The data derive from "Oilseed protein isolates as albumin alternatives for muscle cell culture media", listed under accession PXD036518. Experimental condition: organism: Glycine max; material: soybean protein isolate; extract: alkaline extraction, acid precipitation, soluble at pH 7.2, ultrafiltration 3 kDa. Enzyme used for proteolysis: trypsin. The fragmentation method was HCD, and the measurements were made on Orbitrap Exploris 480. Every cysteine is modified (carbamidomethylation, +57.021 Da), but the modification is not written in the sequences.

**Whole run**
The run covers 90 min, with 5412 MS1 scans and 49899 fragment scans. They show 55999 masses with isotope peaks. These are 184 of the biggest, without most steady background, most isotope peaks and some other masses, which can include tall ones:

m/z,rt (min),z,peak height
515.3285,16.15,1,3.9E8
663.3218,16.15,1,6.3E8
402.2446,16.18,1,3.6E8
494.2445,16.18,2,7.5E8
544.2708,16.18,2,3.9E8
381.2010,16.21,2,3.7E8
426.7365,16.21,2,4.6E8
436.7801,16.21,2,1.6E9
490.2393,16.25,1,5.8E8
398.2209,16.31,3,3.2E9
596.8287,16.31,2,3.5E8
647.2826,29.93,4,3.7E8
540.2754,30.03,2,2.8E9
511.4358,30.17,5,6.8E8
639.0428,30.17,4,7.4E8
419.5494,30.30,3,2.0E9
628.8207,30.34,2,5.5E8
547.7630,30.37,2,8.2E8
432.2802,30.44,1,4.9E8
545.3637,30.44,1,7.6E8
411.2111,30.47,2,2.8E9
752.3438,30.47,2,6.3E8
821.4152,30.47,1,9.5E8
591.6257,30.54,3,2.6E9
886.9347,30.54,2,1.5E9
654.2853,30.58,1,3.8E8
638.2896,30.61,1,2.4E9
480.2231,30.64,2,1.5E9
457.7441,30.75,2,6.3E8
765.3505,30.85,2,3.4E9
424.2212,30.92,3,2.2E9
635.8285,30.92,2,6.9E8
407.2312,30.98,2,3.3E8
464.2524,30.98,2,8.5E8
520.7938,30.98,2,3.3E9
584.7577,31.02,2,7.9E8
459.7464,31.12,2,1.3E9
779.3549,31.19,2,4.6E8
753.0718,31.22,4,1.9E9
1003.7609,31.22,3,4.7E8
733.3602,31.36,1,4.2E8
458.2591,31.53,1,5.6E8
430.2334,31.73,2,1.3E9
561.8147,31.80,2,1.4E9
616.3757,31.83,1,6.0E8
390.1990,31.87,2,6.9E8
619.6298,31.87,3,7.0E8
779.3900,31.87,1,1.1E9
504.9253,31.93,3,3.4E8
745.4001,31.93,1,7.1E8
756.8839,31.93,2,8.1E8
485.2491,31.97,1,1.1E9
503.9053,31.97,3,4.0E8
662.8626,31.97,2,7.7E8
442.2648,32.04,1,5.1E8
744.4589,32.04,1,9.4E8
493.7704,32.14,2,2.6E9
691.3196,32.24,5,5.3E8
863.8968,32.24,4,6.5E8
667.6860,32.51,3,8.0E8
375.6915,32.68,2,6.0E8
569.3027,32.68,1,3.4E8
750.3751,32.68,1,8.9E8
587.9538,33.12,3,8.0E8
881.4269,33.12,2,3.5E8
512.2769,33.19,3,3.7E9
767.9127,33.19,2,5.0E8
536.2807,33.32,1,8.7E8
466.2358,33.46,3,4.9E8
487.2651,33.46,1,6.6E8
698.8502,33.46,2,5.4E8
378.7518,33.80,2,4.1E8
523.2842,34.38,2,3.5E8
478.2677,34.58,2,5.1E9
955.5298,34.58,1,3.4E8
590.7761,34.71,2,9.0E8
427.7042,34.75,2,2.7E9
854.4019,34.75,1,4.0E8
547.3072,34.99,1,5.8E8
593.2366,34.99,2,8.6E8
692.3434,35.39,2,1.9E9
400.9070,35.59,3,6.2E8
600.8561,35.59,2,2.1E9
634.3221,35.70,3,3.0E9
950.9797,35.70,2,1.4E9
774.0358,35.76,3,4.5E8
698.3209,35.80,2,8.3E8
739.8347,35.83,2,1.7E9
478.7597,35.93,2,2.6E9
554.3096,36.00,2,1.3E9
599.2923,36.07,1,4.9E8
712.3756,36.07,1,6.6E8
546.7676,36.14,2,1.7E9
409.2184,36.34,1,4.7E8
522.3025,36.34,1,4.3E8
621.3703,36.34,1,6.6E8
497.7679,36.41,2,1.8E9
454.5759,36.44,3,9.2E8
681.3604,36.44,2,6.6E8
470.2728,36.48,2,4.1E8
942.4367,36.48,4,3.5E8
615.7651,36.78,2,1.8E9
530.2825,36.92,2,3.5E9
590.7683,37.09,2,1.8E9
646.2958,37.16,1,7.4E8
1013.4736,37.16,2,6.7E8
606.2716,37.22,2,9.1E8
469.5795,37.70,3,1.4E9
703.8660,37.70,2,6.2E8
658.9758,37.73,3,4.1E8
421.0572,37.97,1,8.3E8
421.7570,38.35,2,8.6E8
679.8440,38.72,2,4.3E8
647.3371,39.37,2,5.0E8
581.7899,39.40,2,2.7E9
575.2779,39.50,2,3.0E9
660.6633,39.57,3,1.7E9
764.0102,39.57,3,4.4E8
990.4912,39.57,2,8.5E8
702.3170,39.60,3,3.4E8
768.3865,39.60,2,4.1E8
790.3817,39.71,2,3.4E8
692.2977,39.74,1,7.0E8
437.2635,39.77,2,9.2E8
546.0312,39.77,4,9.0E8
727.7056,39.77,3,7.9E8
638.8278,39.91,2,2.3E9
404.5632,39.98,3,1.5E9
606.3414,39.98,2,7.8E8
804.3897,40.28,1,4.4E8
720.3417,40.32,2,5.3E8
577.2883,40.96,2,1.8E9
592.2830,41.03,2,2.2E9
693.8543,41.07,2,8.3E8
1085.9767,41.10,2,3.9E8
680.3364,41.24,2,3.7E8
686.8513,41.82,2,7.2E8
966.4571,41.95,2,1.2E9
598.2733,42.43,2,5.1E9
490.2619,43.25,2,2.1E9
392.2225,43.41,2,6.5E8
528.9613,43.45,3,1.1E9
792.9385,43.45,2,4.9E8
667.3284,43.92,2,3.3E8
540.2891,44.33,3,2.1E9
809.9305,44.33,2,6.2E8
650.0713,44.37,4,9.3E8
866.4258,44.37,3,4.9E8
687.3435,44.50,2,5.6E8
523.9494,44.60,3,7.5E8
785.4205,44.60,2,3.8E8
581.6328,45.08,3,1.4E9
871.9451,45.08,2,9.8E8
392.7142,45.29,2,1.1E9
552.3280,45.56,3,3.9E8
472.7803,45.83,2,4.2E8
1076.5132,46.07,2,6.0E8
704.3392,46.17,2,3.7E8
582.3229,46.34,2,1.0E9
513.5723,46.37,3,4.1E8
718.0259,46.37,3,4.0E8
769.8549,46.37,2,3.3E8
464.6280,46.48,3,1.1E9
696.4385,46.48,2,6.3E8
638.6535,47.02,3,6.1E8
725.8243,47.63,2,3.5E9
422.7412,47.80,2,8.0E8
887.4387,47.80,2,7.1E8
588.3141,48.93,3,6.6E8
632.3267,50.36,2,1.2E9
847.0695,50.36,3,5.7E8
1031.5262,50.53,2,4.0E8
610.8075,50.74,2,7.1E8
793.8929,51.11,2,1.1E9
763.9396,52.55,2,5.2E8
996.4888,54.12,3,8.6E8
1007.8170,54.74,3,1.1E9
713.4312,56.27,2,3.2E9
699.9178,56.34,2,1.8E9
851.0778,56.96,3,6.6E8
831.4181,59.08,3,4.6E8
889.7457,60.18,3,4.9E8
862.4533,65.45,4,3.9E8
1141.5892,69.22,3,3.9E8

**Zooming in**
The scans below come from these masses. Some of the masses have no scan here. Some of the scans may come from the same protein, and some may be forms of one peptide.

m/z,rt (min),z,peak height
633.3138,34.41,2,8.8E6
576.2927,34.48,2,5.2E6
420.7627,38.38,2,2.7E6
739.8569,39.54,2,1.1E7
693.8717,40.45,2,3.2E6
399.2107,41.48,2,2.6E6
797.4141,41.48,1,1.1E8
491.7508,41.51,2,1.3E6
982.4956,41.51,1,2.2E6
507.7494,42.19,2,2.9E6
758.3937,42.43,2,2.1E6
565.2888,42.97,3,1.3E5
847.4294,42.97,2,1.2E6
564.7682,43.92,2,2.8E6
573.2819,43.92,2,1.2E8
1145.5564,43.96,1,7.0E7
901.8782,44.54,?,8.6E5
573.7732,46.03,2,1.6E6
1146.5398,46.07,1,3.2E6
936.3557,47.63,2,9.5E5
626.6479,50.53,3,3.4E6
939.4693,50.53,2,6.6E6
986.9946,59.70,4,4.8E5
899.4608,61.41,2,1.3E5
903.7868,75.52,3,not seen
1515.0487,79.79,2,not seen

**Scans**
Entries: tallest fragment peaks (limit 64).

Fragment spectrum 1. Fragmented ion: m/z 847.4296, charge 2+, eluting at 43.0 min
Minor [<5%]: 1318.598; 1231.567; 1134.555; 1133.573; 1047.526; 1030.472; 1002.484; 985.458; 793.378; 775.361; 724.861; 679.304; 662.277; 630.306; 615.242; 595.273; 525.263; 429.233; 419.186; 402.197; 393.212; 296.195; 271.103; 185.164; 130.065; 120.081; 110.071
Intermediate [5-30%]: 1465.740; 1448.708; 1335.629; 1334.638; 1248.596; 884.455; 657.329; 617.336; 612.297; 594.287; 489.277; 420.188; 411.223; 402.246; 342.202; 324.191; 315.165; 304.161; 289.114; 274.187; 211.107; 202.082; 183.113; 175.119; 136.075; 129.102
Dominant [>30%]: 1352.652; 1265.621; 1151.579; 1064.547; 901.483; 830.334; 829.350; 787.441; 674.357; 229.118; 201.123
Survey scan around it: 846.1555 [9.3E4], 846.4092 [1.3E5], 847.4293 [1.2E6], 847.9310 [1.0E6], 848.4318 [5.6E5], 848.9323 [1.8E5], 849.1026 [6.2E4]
Fragment annotation: 136.075: imm Y; 175.119: y(1); 201.123: a(2); 202.082: internal SN; 211.107: b(2)-H2O; 229.118: b(2); 271.103: internal SNS-H2O; 274.187: y(2); 289.114: internal SNS; 315.165: internal LSN; 324.191: b(3)-H2O; 342.202: b(3); 402.197: internal LSNS; 402.246: y(3); 411.223: b(4)-H2O; 429.233: b(4); 489.277: y(4); 525.263: b(5)-H2O; 612.297: b(6)-H2O; 617.336: y(5); 630.306: b(6); 657.329: y(6)-NH3; 674.357: y(6); 724.861: y(13)-NH3++; 775.361: b(7)-H2O; 787.441: y(7); 793.378: b(7); 884.455: y(8)-NH3; 901.483: y(8); 1002.484: b(9)-H2O; 1047.526: y(9)-NH3; 1064.547: y(9); 1133.573: y(10)-H2O; 1134.555: y(10)-NH3; 1151.579: y(10); 1248.596: y(11)-NH3; 1265.621: y(11); 1334.638: y(12)-H2O; 1335.629: y(12)-NH3; 1352.652: y(12); 1448.708: y(13)-NH3; 1465.740: y(13)
Putative peptide: EVLSNSYNLGQSQVR
Estimated probability: 0.99
Alternative assignments: none close

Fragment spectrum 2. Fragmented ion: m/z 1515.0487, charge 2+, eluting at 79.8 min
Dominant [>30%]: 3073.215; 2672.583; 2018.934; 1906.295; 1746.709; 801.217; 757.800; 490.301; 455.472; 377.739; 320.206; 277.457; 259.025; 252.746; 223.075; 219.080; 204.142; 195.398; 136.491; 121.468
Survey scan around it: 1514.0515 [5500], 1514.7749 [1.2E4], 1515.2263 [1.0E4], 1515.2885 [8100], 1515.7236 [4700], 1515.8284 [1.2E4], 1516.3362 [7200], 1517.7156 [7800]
Fragment annotation: none made
Putative peptide: unknown

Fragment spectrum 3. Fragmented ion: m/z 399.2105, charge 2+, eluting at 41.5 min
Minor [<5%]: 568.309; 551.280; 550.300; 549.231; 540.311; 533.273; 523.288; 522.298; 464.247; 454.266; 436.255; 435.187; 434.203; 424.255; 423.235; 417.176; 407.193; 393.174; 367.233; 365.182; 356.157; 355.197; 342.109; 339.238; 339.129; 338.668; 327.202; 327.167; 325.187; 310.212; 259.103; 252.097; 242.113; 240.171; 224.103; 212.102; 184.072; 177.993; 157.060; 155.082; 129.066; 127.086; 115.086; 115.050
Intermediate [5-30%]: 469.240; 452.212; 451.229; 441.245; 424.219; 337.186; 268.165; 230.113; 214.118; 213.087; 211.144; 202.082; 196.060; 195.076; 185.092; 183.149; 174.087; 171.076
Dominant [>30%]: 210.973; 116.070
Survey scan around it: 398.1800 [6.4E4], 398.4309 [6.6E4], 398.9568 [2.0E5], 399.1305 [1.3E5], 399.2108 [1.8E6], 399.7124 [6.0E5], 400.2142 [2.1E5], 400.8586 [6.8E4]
Fragment annotation: 116.070: y(1); 127.086: internal GP-CO; 155.082: internal GP; 174.087: a(2); 183.149: internal PL-CO; 184.072: b(2)-H2O; 202.082: b(2); 211.144: internal PL; 212.102: y(2)-H2O; 213.087: y(2)-NH3; 214.118: internal VN; 224.103: internal SGP-H2O; 230.113: y(2); 242.113: internal SGP; 259.103: b(3); 268.165: internal GPL; 310.212: internal PLV; 327.202: internal LVN; 339.129: b(4)-NH3; 355.197: internal SGPL; 356.157: b(4); 367.233: internal GPLV; 424.255: y(4)-H2O; 441.245: a(5); 451.229: b(5)-H2O; 452.212: b(5)-NH3; 469.240: b(5); 540.311: a(6); 550.300: b(6)-H2O; 551.280: b(6)-NH3; 568.309: b(6)
Putative peptide: NSGPLVNP
Estimated probability: 0.99
Alternative assignments: none close

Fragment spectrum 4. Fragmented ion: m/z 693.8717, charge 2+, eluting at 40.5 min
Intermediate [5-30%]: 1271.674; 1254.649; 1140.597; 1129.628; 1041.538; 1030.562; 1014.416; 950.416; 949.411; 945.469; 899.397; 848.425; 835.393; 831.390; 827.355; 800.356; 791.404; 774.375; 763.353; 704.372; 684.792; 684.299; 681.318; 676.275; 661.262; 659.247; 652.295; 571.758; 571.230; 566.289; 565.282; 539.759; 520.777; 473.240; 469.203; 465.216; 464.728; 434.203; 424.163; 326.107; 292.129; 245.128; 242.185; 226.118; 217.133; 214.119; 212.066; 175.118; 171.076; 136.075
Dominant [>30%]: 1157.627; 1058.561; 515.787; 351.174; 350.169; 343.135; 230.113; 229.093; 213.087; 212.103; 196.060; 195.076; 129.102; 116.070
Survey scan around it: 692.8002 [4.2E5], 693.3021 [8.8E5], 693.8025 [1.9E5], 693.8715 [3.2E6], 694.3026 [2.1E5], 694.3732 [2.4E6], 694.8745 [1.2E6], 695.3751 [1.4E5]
Relative to scan 3, this peptide measures about 589.32 Da heavier. The peaks in common include that scan's y(1) and y(2). Moved by the same mass: that scan's b(2) to 791.404 (b(7) here), b(3) to 848.425 (b(8) here), b(4) to 945.469 (b(9) here), b(5) to 1058.561 (b(10) here), b(6) to 1157.627 (b(11) here).
Fragment annotation: 116.070: y(1); 136.075: imm Y; 212.103: y(2)-H2O; 213.087: y(2)-NH3; 230.113: y(2); 242.185: b(2); 464.728: b(9)-NH3++; 473.240: b(9)++; 520.777: b(10)-H2O++; 704.372: b(6); 774.375: b(7)-NH3; 791.404: b(7); 831.390: b(8)-NH3; 848.425: b(8); 945.469: b(9); 1030.562: a(10); 1041.538: b(10)-NH3; 1058.561: b(10); 1129.628: a(11); 1140.597: b(11)-NH3; 1157.627: b(11); 1254.649: b(12)-NH3; 1271.674: b(12)
Putative peptide: LKYQGNSGPLVNP
Estimated probability: 0.98
Alternative assignments: none close

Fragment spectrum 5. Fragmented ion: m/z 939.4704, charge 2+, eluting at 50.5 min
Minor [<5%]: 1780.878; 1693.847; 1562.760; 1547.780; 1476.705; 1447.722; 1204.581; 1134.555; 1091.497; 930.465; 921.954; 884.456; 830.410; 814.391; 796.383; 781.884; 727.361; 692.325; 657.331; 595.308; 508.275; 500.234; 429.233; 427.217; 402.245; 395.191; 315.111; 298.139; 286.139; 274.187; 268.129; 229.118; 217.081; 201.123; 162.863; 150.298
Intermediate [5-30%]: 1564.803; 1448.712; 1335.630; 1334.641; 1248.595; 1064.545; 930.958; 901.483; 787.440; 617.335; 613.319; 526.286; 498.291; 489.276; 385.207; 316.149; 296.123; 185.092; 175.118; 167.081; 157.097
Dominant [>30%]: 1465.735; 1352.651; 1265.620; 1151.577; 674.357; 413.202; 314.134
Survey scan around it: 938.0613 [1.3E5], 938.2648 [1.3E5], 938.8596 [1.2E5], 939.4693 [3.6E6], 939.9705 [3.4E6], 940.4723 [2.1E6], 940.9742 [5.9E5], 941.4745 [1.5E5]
Compared with scan 1, the neutral mass is about 184.08 Da heavier. Recurring here: that scan's y(6), y(7), y(8), y(9), y(10), y(11), y(12) and y(13). Moved by the same mass: that scan's b(2) to 413.202 (b(4) here), b(3) to 526.286 (b(5) here), b(4) to 613.319 (b(6) here), b(6) to 814.391 (b(8) here).
Fragment annotation: 157.097: a(2); 167.081: b(2)-H2O; 175.118: y(1); 185.092: b(2); 201.123: internal LS; 217.081: internal SE; 229.118: internal EV; 274.187: y(2); 286.139: a(3); 296.123: b(3)-H2O; 298.139: internal SEV-H2O; 314.134: b(3); 316.149: internal SEV; 385.207: a(4); 395.191: b(4)-H2O; 402.245: y(3); 413.202: b(4); 429.233: internal SEVL; 489.276: y(4); 498.291: a(5); 508.275: b(5)-H2O; 526.286: b(5); 595.308: b(6)-H2O; 613.319: b(6); 617.335: y(5); 657.331: y(6)-NH3; 674.357: y(6); 727.361: b(7); 787.440: y(7); 796.383: b(8)-H2O; 814.391: b(8); 884.456: y(8)-NH3; 901.483: y(8); 930.465: precursor-H2O++; 930.958: precursor-NH3++; 1064.545: y(9); 1091.497: b(10); 1134.555: y(10)-NH3; 1151.577: y(10); 1204.581: b(11); 1248.595: y(11)-NH3; 1265.620: y(11); 1334.641: y(12)-H2O; 1335.630: y(12)-NH3; 1352.651: y(12); 1447.722: y(13)-H2O; 1448.712: y(13)-NH3; 1465.735: y(13); 1476.705: b(14); 1547.780: y(14)-NH3; 1564.803: y(14); 1693.847: y(15); 1780.878: y(16)
Putative peptide: PSEVLSNSYNLGQSQVR
Estimated probability: 0.99
Alternative assignments: none close

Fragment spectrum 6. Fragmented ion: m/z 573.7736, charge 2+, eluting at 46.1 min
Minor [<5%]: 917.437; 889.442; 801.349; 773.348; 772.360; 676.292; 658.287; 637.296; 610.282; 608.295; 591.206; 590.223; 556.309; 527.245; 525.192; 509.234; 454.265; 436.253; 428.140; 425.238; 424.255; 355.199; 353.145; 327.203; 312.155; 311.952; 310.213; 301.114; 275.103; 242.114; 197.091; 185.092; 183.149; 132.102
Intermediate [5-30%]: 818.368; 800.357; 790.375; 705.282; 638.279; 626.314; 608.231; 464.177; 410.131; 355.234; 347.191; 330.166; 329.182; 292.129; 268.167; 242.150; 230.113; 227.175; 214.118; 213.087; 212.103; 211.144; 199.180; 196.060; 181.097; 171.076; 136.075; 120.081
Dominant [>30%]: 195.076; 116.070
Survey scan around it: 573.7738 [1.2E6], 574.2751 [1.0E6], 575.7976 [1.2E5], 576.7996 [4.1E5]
Against scan 4, this peptide measures about 240.20 Da lighter. Recurring here: that scan's y(1) and y(2). Moved by the same mass: scan 4's b(6) to 464.177 (b(4) here), b(8) to 608.231 (b(6) here), b(9) to 705.282 (b(7) here), b(10) to 818.368 (b(8) here), b(11) to 917.437 (b(9) here).
Fragment annotation: 116.070: y(1); 136.075: imm Y; 183.149: internal PL-CO; 211.144: internal PL; 212.103: y(2)-H2O; 213.087: y(2)-NH3; 214.118: internal VN; 230.113: y(2); 242.114: internal SGP; 268.167: internal GPL; 275.103: b(2)-NH3; 292.129: b(2); 301.114: internal QGN[Deamidated]; 310.213: internal PLV; 312.155: y(3)-NH3; 327.203: internal LVN; 329.182: y(3); 355.199: internal SGPL; 424.255: y(4)-H2O; 425.238: y(4)-NH3; 464.177: b(4); 590.223: b(6)-H2O; 591.206: b(6)-NH3; 608.231: b(6); 705.282: b(7); 790.375: a(8); 800.357: b(8)-H2O; 818.368: b(8); 889.442: a(9); 917.437: b(9)
Putative peptide: YQGN[Deamidated]SGPLVNP
Estimated probability: 0.98
Alternative assignments: none close

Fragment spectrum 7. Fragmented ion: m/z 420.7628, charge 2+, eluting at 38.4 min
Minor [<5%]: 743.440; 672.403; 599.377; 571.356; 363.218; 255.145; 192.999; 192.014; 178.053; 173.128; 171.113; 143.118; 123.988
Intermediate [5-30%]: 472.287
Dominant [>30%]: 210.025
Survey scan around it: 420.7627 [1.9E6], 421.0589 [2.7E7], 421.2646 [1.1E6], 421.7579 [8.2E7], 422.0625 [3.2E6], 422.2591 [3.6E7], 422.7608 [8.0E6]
Fragment annotation: 599.377: y(5)
Putative peptide: IQPLLEK
Estimated probability: 0.25
Alternative assignments: IQPILEK [0.25]

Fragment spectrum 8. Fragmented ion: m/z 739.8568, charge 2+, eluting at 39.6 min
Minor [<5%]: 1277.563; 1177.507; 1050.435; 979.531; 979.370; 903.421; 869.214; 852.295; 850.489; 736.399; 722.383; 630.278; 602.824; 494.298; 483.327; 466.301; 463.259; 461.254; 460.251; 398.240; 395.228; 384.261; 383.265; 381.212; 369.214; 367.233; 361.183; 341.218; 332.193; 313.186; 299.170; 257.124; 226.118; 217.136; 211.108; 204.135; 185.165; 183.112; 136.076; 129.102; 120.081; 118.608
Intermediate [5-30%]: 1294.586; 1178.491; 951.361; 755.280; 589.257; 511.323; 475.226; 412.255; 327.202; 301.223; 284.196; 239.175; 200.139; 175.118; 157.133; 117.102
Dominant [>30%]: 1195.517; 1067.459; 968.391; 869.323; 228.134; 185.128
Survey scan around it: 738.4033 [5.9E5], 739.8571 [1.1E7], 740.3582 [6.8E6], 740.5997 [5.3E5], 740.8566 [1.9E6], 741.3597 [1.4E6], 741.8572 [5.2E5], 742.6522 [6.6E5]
Fragment annotation: none made
Putative peptide: no confident match

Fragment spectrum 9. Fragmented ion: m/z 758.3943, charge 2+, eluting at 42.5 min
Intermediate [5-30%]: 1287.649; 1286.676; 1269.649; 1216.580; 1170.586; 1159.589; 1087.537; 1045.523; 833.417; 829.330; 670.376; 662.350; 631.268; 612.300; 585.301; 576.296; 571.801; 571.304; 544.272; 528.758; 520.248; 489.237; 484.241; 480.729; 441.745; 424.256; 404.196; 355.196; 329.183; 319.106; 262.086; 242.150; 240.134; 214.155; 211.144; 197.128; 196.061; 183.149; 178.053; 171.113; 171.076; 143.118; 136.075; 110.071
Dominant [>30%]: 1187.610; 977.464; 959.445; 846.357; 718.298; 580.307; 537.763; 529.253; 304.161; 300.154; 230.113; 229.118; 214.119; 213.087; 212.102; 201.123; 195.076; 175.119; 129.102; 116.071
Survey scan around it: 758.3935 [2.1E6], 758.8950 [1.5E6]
Compared with scan 6, this peptide measures about 369.24 Da heavier. Recurring here: that scan's y(1), y(2) and y(3). Shifted by that mass: scan 6's b(4) to 833.417 (b(7) here), b(6) to 977.464 (b(9) here), b(8) to 1187.610 (b(11) here), b(9) to 1286.676 (b(12) here).
Fragment annotation: 116.071: y(1); 136.075: imm Y; 212.102: y(2)-H2O; 213.087: y(2)-NH3; 214.155: a(2); 230.113: y(2); 242.150: b(2); 329.183: y(3); 355.196: internal SGPL; 424.256: y(4)-H2O; 480.729: b(9)-NH3++; 489.237: b(9)++; 528.758: b(10)-H2O++; 529.253: b(10)-NH3++; 537.763: b(10)++; 585.301: b(11)-H2O++; 662.350: b(5); 833.417: b(7); 959.445: b(9)-H2O; 977.464: b(9); 1170.586: b(11)-NH3; 1187.610: b(11); 1269.649: b(12)-NH3; 1286.676: b(12)
Putative peptide: QLKYQ[Deamidated]GNSGPLVNP
Estimated probability: 0.70
Alternative assignments: QLKYQGN[Deamidated]SGPLVNP [0.25]

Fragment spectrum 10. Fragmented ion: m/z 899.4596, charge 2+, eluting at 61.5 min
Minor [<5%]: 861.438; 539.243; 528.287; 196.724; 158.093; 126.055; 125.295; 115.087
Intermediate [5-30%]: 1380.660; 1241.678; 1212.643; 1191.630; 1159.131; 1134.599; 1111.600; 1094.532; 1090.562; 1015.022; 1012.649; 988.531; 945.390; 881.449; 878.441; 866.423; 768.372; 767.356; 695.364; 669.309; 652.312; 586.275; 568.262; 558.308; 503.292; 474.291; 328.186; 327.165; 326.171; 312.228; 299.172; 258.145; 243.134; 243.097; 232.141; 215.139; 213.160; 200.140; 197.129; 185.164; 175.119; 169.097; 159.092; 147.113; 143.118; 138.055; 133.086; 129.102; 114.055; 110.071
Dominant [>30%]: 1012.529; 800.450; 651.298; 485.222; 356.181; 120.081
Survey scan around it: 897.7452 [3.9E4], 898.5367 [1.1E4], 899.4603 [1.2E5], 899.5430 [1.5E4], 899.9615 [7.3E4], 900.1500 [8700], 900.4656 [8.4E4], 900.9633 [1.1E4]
Fragment annotation: 114.055: b(1); 129.102: y(1)-H2O; 147.113: y(1); 197.129: internal VP; 215.139: internal EI-CO; 243.097: b(2); 243.134: internal EI; 327.165: internal PTQ; 328.186: a(3); 356.181: b(3); 474.291: y(4); 485.222: b(4); 539.243: internal PDPTQ; 568.262: b(5)-H2O; 586.275: b(5); 669.309: b(6)-H2O; 768.372: b(7)-H2O; 800.450: y(7); 1012.529: y(9); 1111.600: y(10); 1212.643: y(11)
Putative peptide: [Acetyl]-AEIETTVPDPTQIDVK
Estimated probability: 0.99
Alternative assignments: none close

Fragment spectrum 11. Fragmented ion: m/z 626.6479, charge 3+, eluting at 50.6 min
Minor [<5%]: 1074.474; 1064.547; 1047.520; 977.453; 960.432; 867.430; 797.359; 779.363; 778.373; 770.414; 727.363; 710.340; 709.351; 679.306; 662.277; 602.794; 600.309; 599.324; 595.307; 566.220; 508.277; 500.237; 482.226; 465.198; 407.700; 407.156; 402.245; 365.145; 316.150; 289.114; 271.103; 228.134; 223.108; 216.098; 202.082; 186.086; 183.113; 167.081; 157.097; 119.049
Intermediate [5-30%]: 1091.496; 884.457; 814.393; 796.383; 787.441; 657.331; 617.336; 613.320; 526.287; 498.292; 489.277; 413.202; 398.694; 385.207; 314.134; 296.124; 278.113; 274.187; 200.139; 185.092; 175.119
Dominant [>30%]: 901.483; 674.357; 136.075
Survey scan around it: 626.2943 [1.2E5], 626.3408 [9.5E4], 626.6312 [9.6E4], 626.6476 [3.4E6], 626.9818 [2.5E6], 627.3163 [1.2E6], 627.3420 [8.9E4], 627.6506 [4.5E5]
Same neutral mass as scan 5, at another charge and at about the same time. Recurring here: scan 5's y(2), y(3), y(4), y(5), y(6), y(7), y(8) and y(9).
Fragment annotation: 136.075: imm Y; 157.097: a(2); 167.081: b(2)-H2O; 175.119: y(1); 185.092: b(2); 186.086: internal GQ; 200.139: internal NL-CO; 202.082: internal SN; 216.098: internal QS; 228.134: internal NL; 271.103: internal SNS-H2O; 274.187: y(2); 278.113: internal YN; 289.114: internal SNS; 296.124: b(3)-H2O; 314.134: b(3); 316.150: internal SEV; 365.145: internal NSY; 385.207: a(4); 402.245: y(3); 413.202: b(4); 489.277: y(4); 498.292: a(5); 508.277: b(5)-H2O; 526.287: b(5); 595.307: b(6)-H2O; 599.324: y(5)-H2O; 600.309: y(5)-NH3; 613.320: b(6); 617.336: y(5); 657.331: y(6)-NH3; 674.357: y(6); 709.351: b(7)-H2O; 710.340: b(7)-NH3; 727.363: b(7); 770.414: y(7)-NH3; 787.441: y(7); 796.383: b(8)-H2O; 797.359: b(8)-NH3; 814.393: b(8); 884.457: y(8)-NH3; 901.483: y(8); 960.432: b(9)-NH3; 977.453: b(9); 1047.520: y(9)-NH3; 1064.547: y(9); 1074.474: b(10)-NH3; 1091.496: b(10)
Putative peptide: PSEVLSNSYNLGQSQVR
Estimated probability: 0.99
Alternative assignments: none close

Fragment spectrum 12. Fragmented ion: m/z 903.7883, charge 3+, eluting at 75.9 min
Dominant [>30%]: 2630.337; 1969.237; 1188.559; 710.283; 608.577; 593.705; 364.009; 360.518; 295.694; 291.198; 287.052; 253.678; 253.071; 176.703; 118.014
Fragment annotation: 1188.559: y(10)
Putative peptide: IIVHSDSEELQLGVDESYTLM[Oxidation]VSK isolated at M+1
Estimated probability: 0.30
Alternative assignments: none close

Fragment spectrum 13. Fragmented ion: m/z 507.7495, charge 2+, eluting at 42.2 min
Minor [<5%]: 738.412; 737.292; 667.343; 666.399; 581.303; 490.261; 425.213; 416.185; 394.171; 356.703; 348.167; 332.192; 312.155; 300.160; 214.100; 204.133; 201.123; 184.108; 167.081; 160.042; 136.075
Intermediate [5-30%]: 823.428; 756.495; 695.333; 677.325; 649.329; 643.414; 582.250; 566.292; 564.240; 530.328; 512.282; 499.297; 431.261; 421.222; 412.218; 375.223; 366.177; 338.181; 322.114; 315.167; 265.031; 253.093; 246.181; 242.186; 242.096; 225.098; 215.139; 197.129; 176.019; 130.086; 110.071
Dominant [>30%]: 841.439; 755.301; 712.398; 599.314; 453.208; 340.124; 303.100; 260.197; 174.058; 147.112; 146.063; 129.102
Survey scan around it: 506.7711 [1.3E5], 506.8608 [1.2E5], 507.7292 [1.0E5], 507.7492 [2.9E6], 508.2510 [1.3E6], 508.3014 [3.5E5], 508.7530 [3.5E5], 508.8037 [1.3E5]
Fragment annotation: 110.071: imm H; 129.102: y(1)-H2O; 130.086: y(1)-NH3; 146.063: a(1); 147.112: y(1); 174.058: b(1); 201.123: internal IS; 225.098: internal SH; 242.186: y(2)-H2O; 253.093: internal HD; 260.197: y(2); 300.160: y(5)++; 303.100: b(2); 322.114: internal SHD-H2O; 338.181: internal ISH; 340.124: internal SHD; 356.703: y(6)++; 366.177: internal HDI; 375.223: y(3); 412.218: y(7)-H2O++; 416.185: b(3); 421.222: y(7)++; 453.208: internal ISHD; 512.282: y(4); 581.303: y(5)-H2O; 599.314: y(5); 712.398: y(6); 737.292: b(6)-H2O; 755.301: b(6); 823.428: y(7)-H2O; 841.439: y(7)
Putative peptide: [Acetyl]-MEISHDIK
Estimated probability: 0.99
Alternative assignments: none close

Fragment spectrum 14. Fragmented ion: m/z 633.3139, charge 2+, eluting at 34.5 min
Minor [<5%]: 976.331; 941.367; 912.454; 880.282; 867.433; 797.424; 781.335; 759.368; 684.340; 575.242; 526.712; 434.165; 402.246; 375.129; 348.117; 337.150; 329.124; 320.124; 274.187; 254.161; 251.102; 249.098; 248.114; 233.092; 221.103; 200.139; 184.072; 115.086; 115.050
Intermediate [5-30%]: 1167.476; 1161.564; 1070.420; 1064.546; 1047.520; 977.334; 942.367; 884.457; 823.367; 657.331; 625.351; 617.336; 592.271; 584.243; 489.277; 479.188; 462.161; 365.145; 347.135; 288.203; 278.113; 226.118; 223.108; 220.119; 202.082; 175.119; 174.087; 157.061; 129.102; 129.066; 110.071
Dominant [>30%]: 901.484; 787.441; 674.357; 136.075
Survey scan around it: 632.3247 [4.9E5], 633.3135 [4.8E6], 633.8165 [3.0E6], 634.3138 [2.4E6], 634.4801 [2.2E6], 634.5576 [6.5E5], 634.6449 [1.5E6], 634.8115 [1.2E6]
Compared with scan 1, the neutral mass is about 428.23 Da lighter. The peaks in common include scan 1's y(2), y(3), y(4), y(5), y(6), y(7), y(8) and y(9). Moved by the same mass: scan 1's b(7) to 365.145 (b(3) here).
Fragment annotation: 136.075: imm Y; 174.087: a(2); 175.119: y(1); 184.072: b(2)-H2O; 202.082: b(2); 223.108: internal SY-CO; 233.092: internal SY-H2O; 251.102: internal SY; 274.187: y(2); 278.113: internal YN; 337.150: a(3); 347.135: b(3)-H2O; 348.117: b(3)-NH3; 365.145: b(3); 402.246: y(3); 462.161: b(4)-NH3; 479.188: b(4); 489.277: y(4); 575.242: b(5)-NH3; 592.271: b(5); 617.336: y(5); 657.331: y(6)-NH3; 674.357: y(6); 787.441: y(7); 884.457: y(8)-NH3; 901.484: y(8); 1047.520: y(9)-NH3; 1064.546: y(9)
Putative peptide: NSYNLGQSQVR
Estimated probability: 0.99
Alternative assignments: none close

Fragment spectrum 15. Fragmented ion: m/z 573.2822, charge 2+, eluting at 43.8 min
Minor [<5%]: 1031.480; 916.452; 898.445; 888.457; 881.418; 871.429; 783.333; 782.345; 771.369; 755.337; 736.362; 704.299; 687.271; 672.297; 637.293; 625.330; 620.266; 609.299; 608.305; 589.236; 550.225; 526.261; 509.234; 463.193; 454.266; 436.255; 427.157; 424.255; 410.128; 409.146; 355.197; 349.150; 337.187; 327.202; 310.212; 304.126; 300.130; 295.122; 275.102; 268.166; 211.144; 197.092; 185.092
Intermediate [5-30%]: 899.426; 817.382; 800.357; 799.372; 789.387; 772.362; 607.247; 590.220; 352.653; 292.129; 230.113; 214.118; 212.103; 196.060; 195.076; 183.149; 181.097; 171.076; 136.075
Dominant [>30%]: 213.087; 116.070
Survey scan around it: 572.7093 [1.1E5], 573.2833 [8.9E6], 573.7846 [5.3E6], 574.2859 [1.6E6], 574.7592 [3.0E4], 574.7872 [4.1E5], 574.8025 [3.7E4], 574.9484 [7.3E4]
Compared with scan 6, the neutral mass is about 0.98 Da lighter. The peaks in common include scan 6's b(2), y(1) and y(2). Moved by the same mass: that scan's b(4) to 463.193, b(6) to 607.247, b(7) to 704.299, b(8) to 817.382, b(9) to 916.452.
Fragment annotation: 116.070: y(1); 136.075: imm Y; 183.149: internal PL-CO; 211.144: internal PL; 212.103: y(2)-H2O; 213.087: y(2)-NH3; 214.118: internal VN; 230.113: y(2); 268.166: internal GPL; 275.102: b(2)-NH3; 292.129: b(2); 300.130: internal QGN; 310.212: internal PLV; 327.202: internal LVN; 349.150: b(3); 355.197: internal SGPL; 424.255: y(4)-H2O; 463.193: b(4); 550.225: b(5); 589.236: b(6)-H2O; 590.220: b(6)-NH3; 607.247: b(6); 687.271: b(7)-NH3; 704.299: b(7); 789.387: a(8); 799.372: b(8)-H2O; 800.357: b(8)-NH3; 817.382: b(8); 888.457: a(9); 898.445: b(9)-H2O; 899.426: b(9)-NH3; 916.452: b(9)
Putative peptide: YQGNSGPLVNP
Estimated probability: 0.95
Alternative assignments: none close

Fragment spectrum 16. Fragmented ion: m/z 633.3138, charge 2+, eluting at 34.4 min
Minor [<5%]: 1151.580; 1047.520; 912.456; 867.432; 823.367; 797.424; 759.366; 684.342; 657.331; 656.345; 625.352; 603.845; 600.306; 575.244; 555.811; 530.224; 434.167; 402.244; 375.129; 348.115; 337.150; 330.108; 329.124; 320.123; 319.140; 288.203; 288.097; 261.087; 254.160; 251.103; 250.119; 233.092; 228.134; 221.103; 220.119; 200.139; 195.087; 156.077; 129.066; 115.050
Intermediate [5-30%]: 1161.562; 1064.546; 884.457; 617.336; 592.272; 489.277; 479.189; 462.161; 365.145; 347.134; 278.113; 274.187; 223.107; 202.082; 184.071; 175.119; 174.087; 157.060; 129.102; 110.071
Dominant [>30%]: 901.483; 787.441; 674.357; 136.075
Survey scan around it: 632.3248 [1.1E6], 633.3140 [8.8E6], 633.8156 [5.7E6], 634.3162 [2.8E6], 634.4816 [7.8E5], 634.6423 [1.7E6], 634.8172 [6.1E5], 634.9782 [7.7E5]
Same precursor as scan 14 and at about the same time. Recurring here: that scan's y(2), y(3), y(4), y(5), y(6), y(7), y(8) and y(9).
Fragment annotation: 136.075: imm Y; 174.087: a(2); 175.119: y(1); 184.071: b(2)-H2O; 200.139: internal NL-CO; 202.082: b(2); 223.107: internal SY-CO; 228.134: internal NL; 233.092: internal SY-H2O; 250.119: internal YN-CO; 251.103: internal SY; 274.187: y(2); 278.113: internal YN; 337.150: a(3); 347.134: b(3)-H2O; 348.115: b(3)-NH3; 365.145: b(3); 402.244: y(3); 462.161: b(4)-NH3; 479.189: b(4); 489.277: y(4); 575.244: b(5)-NH3; 592.272: b(5); 600.306: y(5)-NH3; 617.336: y(5); 656.345: y(6)-H2O; 657.331: y(6)-NH3; 674.357: y(6); 787.441: y(7); 884.457: y(8)-NH3; 901.483: y(8); 1047.520: y(9)-NH3; 1064.546: y(9); 1151.580: y(10)
Putative peptide: NSYNLGQSQVR
Estimated probability: 0.99
Alternative assignments: none close

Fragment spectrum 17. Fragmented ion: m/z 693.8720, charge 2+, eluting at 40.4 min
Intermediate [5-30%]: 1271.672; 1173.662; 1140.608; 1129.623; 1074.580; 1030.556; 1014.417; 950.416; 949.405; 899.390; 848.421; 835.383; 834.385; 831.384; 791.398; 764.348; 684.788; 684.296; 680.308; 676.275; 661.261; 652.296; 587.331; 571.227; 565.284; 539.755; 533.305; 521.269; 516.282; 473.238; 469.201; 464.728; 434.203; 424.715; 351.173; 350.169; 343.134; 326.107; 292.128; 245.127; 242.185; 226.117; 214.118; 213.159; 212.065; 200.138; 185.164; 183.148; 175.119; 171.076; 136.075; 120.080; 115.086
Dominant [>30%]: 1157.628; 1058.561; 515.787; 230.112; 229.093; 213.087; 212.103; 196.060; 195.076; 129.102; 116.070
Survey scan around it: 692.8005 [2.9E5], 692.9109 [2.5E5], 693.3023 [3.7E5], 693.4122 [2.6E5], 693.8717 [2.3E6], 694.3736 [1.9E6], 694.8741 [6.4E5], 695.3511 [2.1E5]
The same precursor as scan 4 and at about the same time. Shared peaks include scan 4's b(7), b(8), b(9)++, b(10), b(11), b(12), y(1) and y(2).
Fragment annotation: 116.070: y(1); 136.075: imm Y; 185.164: internal LV-CO; 212.103: y(2)-H2O; 213.087: y(2)-NH3; 213.159: internal LV; 214.118: internal VN; 230.112: y(2); 242.185: b(2); 292.128: internal YQ; 424.715: b(8)++; 464.728: b(9)-NH3++; 473.238: b(9)++; 516.282: b(4)-NH3; 521.269: b(10)-NH3++; 533.305: b(4); 791.398: b(7); 831.384: b(8)-NH3; 848.421: b(8); 1030.556: a(10); 1058.561: b(10); 1129.623: a(11); 1140.608: b(11)-NH3; 1157.628: b(11); 1271.672: b(12)
Putative peptide: LKYQGNSGPLVNP
Estimated probability: 0.98
Alternative assignments: none close

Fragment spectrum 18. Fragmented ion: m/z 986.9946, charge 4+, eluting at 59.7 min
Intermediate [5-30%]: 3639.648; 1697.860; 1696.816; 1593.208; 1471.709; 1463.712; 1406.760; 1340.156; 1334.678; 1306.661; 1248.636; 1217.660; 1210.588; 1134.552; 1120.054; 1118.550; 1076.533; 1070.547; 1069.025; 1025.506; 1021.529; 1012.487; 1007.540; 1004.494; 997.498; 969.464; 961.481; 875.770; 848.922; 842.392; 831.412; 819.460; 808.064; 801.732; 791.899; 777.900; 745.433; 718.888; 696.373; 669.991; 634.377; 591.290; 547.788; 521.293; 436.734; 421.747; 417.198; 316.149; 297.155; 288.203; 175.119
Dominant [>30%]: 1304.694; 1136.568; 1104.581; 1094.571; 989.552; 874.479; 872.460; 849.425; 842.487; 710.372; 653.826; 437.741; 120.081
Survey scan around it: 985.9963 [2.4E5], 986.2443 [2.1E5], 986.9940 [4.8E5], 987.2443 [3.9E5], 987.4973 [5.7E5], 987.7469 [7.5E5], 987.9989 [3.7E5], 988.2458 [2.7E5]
Fragment annotation: none made
Putative peptide: no reliable match

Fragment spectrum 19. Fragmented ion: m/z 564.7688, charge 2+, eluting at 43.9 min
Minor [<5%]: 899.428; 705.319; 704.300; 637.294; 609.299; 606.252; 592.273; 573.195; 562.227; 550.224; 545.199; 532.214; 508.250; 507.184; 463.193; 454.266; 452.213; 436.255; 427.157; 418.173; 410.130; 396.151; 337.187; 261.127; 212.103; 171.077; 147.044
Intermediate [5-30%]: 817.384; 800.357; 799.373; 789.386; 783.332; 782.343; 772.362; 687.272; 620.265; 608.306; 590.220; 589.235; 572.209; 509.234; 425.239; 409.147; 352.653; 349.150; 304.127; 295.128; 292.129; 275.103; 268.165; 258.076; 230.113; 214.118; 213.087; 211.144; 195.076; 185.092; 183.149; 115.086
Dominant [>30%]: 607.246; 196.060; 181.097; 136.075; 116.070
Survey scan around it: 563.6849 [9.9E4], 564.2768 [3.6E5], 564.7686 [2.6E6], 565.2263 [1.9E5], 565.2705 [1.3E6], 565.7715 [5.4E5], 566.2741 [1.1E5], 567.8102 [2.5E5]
Compared with scan 15, the neutral mass is about 17.03 Da lighter. The peaks in common include scan 15's b(2), b(3), b(4), b(5), b(6), b(7), b(8) and y(1). Moved by the same mass: scan 15's y(2) to 213.087.
Fragment annotation: 116.070: y(1); 136.075: imm Y; 183.149: internal PL-CO; 195.076: y(2)-H2O; 196.060: y(2)-NH3; 211.144: internal PL; 213.087: y(2); 268.165: internal GPL; 275.103: b(2)-NH3; 292.129: b(2); 295.128: y(3)-NH3; 349.150: b(3); 425.239: y(4); 463.193: b(4); 532.214: b(5)-H2O; 550.224: b(5); 589.235: b(6)-H2O; 590.220: b(6)-NH3; 607.246: b(6); 687.272: b(7)-NH3; 704.300: b(7); 789.386: a(8); 799.373: b(8)-H2O; 800.357: b(8)-NH3; 817.384: b(8); 899.428: b(9)-NH3
Putative peptide: YQGNSGPLVN[Ammonia-loss]P
Estimated probability: 0.70
Alternative assignments: none close

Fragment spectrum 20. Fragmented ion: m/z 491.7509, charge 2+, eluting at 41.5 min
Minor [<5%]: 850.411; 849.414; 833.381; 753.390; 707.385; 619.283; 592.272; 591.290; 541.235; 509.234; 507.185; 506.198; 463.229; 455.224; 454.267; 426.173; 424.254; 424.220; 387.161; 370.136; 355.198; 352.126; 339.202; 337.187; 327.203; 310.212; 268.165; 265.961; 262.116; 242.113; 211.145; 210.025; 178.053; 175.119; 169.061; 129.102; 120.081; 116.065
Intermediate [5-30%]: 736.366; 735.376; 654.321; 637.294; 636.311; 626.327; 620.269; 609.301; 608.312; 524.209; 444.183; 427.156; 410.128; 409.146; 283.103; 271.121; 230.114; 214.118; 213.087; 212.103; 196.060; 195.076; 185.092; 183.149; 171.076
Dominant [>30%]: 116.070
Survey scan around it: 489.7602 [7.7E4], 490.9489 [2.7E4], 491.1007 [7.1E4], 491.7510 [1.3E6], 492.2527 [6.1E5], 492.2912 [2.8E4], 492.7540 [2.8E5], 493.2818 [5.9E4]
Relative to scan 15, this peptide measures about 163.06 Da lighter. The peaks in common include scan 15's y(1) and y(2). Shifted by that mass: that scan's b(5) to 387.161 (b(4) here), b(6) to 444.183 (b(5) here), b(7) to 541.235 (b(6) here), b(8) to 654.321 (b(7) here), b(9) to 753.390 (b(8) here).
Fragment annotation: 116.070: y(1); 169.061: b(2)-NH3; 183.149: internal PL-CO; 211.145: internal PL; 212.103: y(2)-H2O; 213.087: y(2)-NH3; 214.118: internal VN; 230.114: y(2); 242.113: internal SGP; 268.165: internal GPL; 283.103: b(3)-NH3; 310.212: internal PLV; 327.203: internal LVN; 355.198: internal SGPL; 370.136: b(4)-NH3; 387.161: b(4); 424.254: y(4)-H2O; 426.173: b(5)-H2O; 427.156: b(5)-NH3; 444.183: b(5); 524.209: b(6)-NH3; 541.235: b(6); 626.327: a(7); 636.311: b(7)-H2O; 637.294: b(7)-NH3; 654.321: b(7); 735.376: b(8)-H2O; 736.366: b(8)-NH3; 753.390: b(8); 849.414: b(9)-H2O; 850.411: b(9)-NH3
Putative peptide: QGNSGPLVNP
Estimated probability: 0.99
Alternative assignments: none close

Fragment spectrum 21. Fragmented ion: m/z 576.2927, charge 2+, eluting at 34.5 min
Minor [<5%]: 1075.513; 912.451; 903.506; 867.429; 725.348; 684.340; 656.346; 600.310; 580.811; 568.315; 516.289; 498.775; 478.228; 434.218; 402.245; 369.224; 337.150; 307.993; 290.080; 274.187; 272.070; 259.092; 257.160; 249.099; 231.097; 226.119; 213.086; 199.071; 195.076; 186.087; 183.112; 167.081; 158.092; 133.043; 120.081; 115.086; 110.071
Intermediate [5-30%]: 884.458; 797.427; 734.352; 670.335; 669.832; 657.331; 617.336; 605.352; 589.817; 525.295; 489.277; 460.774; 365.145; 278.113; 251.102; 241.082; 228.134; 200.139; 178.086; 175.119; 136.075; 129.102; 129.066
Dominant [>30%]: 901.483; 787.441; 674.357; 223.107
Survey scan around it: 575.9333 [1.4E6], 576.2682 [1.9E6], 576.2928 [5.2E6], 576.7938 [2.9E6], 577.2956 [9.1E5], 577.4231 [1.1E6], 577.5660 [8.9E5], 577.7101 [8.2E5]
Compared with scan 16, this peptide measures about 114.04 Da lighter. Recurring here: that scan's y(1), y(2), y(3), y(4), y(5), y(6), y(7) and y(8). Moved by the same mass: scan 16's b(3) to 251.102 (b(2) here), b(4) to 365.145 (b(3) here), b(5) to 478.228 (b(4) here).
Fragment annotation: 136.075: imm Y; 158.092: y(1)-NH3; 175.119: y(1); 186.087: internal GQ; 200.139: internal NL-CO; 223.107: a(2); 228.134: internal NL; 251.102: b(2); 257.160: y(2)-NH3; 274.187: y(2); 278.113: internal YN; 337.150: a(3); 365.145: b(3); 402.245: y(3); 478.228: b(4); 489.277: y(4); 600.310: y(5)-NH3; 617.336: y(5); 656.346: y(6)-H2O; 657.331: y(6)-NH3; 674.357: y(6); 787.441: y(7); 884.458: y(8)-NH3; 901.483: y(8)
Putative peptide: SYNLGQSQVR
Estimated probability: 0.99
Alternative assignments: none close

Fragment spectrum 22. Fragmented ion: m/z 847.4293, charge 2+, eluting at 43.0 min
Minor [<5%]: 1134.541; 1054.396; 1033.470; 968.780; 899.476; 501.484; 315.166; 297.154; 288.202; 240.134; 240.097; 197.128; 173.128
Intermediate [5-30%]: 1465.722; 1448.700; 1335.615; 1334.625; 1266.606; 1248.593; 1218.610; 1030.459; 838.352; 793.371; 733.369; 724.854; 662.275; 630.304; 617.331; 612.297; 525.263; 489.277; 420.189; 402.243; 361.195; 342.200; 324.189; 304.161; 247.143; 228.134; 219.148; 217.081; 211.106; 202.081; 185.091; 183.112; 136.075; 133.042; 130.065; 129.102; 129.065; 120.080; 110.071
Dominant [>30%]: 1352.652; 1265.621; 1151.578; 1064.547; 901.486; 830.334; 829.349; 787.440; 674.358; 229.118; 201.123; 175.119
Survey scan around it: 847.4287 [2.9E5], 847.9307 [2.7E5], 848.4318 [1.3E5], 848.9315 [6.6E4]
The same precursor as scan 1 and at about the same time. The peaks in common include scan 1's y(5), y(6), y(7), y(8), y(9), y(10), y(11) and y(12).
Fragment annotation: 136.075: imm Y; 175.119: y(1); 201.123: a(2); 202.081: internal SN; 211.106: b(2)-H2O; 228.134: internal NL; 229.118: b(2); 297.154: internal LSN-H2O; 315.166: internal LSN; 324.189: b(3)-H2O; 342.200: b(3); 402.243: y(3); 489.277: y(4); 525.263: b(5)-H2O; 612.297: b(6)-H2O; 617.331: y(5); 630.304: b(6); 674.358: y(6); 724.854: y(13)-NH3++; 733.369: y(13)++; 787.440: y(7); 793.371: b(7); 901.486: y(8); 1064.547: y(9); 1134.541: y(10)-NH3; 1151.578: y(10); 1248.593: y(11)-NH3; 1265.621: y(11); 1335.615: y(12)-NH3; 1352.652: y(12); 1448.700: y(13)-NH3
Putative peptide: EVLSNSYNLGQSQVR
Estimated probability: 0.99
Alternative assignments: none close

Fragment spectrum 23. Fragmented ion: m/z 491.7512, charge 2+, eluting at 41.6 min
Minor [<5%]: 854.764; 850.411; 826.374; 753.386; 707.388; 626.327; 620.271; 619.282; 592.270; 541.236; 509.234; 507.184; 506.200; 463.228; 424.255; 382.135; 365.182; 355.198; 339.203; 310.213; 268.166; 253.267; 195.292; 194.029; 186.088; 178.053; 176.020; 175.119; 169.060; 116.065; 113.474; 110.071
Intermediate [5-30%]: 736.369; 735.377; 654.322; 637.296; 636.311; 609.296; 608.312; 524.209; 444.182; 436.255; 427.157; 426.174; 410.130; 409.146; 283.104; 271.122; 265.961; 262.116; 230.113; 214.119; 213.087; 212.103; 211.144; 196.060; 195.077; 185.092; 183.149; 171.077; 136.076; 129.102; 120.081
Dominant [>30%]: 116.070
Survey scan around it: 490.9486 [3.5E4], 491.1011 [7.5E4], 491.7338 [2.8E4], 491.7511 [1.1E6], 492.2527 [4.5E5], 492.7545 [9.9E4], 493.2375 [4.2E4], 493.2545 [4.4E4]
The same precursor as scan 20 and at about the same time. Recurring here: scan 20's b(5), b(6), b(7), b(8), y(1) and y(2).
Fragment annotation: 116.070: y(1); 169.060: b(2)-NH3; 183.149: internal PL-CO; 186.088: b(2); 211.144: internal PL; 212.103: y(2)-H2O; 213.087: y(2)-NH3; 214.119: internal VN; 230.113: y(2); 268.166: internal GPL; 283.104: b(3)-NH3; 310.213: internal PLV; 355.198: internal SGPL; 424.255: y(4)-H2O; 426.174: b(5)-H2O; 427.157: b(5)-NH3; 444.182: b(5); 524.209: b(6)-NH3; 541.236: b(6); 626.327: a(7); 636.311: b(7)-H2O; 637.296: b(7)-NH3; 654.322: b(7); 735.377: b(8)-H2O; 736.369: b(8)-NH3; 753.386: b(8); 850.411: b(9)-NH3
Putative peptide: QGNSGPLVNP
Estimated probability: 0.99
Alternative assignments: none close

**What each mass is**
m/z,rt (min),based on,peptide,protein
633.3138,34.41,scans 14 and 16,NSYNLGQSQVR,GY5
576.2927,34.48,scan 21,SYNLGQSQVR,GY5
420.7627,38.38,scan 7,IQPLLEK (only a guess),"Uncharacterized protein (K7MF41), if the peptide is right"
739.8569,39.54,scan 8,not assigned,-
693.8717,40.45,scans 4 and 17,LKYQGNSGPLVNP,GY5
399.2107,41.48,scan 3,NSGPLVNP,GY5
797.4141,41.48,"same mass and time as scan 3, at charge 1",NSGPLVNP,GY5
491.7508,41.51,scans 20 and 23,QGNSGPLVNP,GY5
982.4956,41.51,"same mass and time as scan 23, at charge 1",QGNSGPLVNP,GY5
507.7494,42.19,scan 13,[Acetyl]-MEISHDIK,Uncharacterized protein (K7MF41)
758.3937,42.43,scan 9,QLKYQ[Deamidated]GNSGPLVNP (site uncertain),GY5
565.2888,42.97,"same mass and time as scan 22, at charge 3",EVLSNSYNLGQSQVR,GY5
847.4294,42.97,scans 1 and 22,EVLSNSYNLGQSQVR,GY5
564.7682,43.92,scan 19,YQGNSGPLVN[Ammonia-loss]P (uncertain),"GY5, if the peptide is right"
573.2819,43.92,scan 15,YQGNSGPLVNP,GY5
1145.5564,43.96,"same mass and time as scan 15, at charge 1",YQGNSGPLVNP,GY5
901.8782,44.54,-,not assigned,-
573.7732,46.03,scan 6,YQGN[Deamidated]SGPLVNP,GY5
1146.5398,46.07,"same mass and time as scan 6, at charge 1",YQGN[Deamidated]SGPLVNP,GY5
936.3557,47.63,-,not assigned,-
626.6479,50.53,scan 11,PSEVLSNSYNLGQSQVR,GY5
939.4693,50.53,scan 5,PSEVLSNSYNLGQSQVR,GY5
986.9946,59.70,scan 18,not assigned,-
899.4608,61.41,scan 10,[Acetyl]-AEIETTVPDPTQIDVK,Small ribosomal subunit protein uS7 domain-containing protein (I1JFW6)
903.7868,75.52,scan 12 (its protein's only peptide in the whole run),IIVHSDSEELQLGVDESYTLM[Oxidation]VSK isolated at M+1 (only a guess),"Beta-hexosaminidase (A0A817AMB3), if the peptide is right (rests on one peptide)"
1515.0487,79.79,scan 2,not assigned,-

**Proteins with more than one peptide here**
- Scans 1, 3, 4, 5, 6, 9, 11, 14, 15, 16, 17, 20, 21, 22 and 23: 9 peptides of Glycinin G5 (GY5, P04347). These scans cover residues 486-516 of its 516 residues. Scan 19 may belong here too.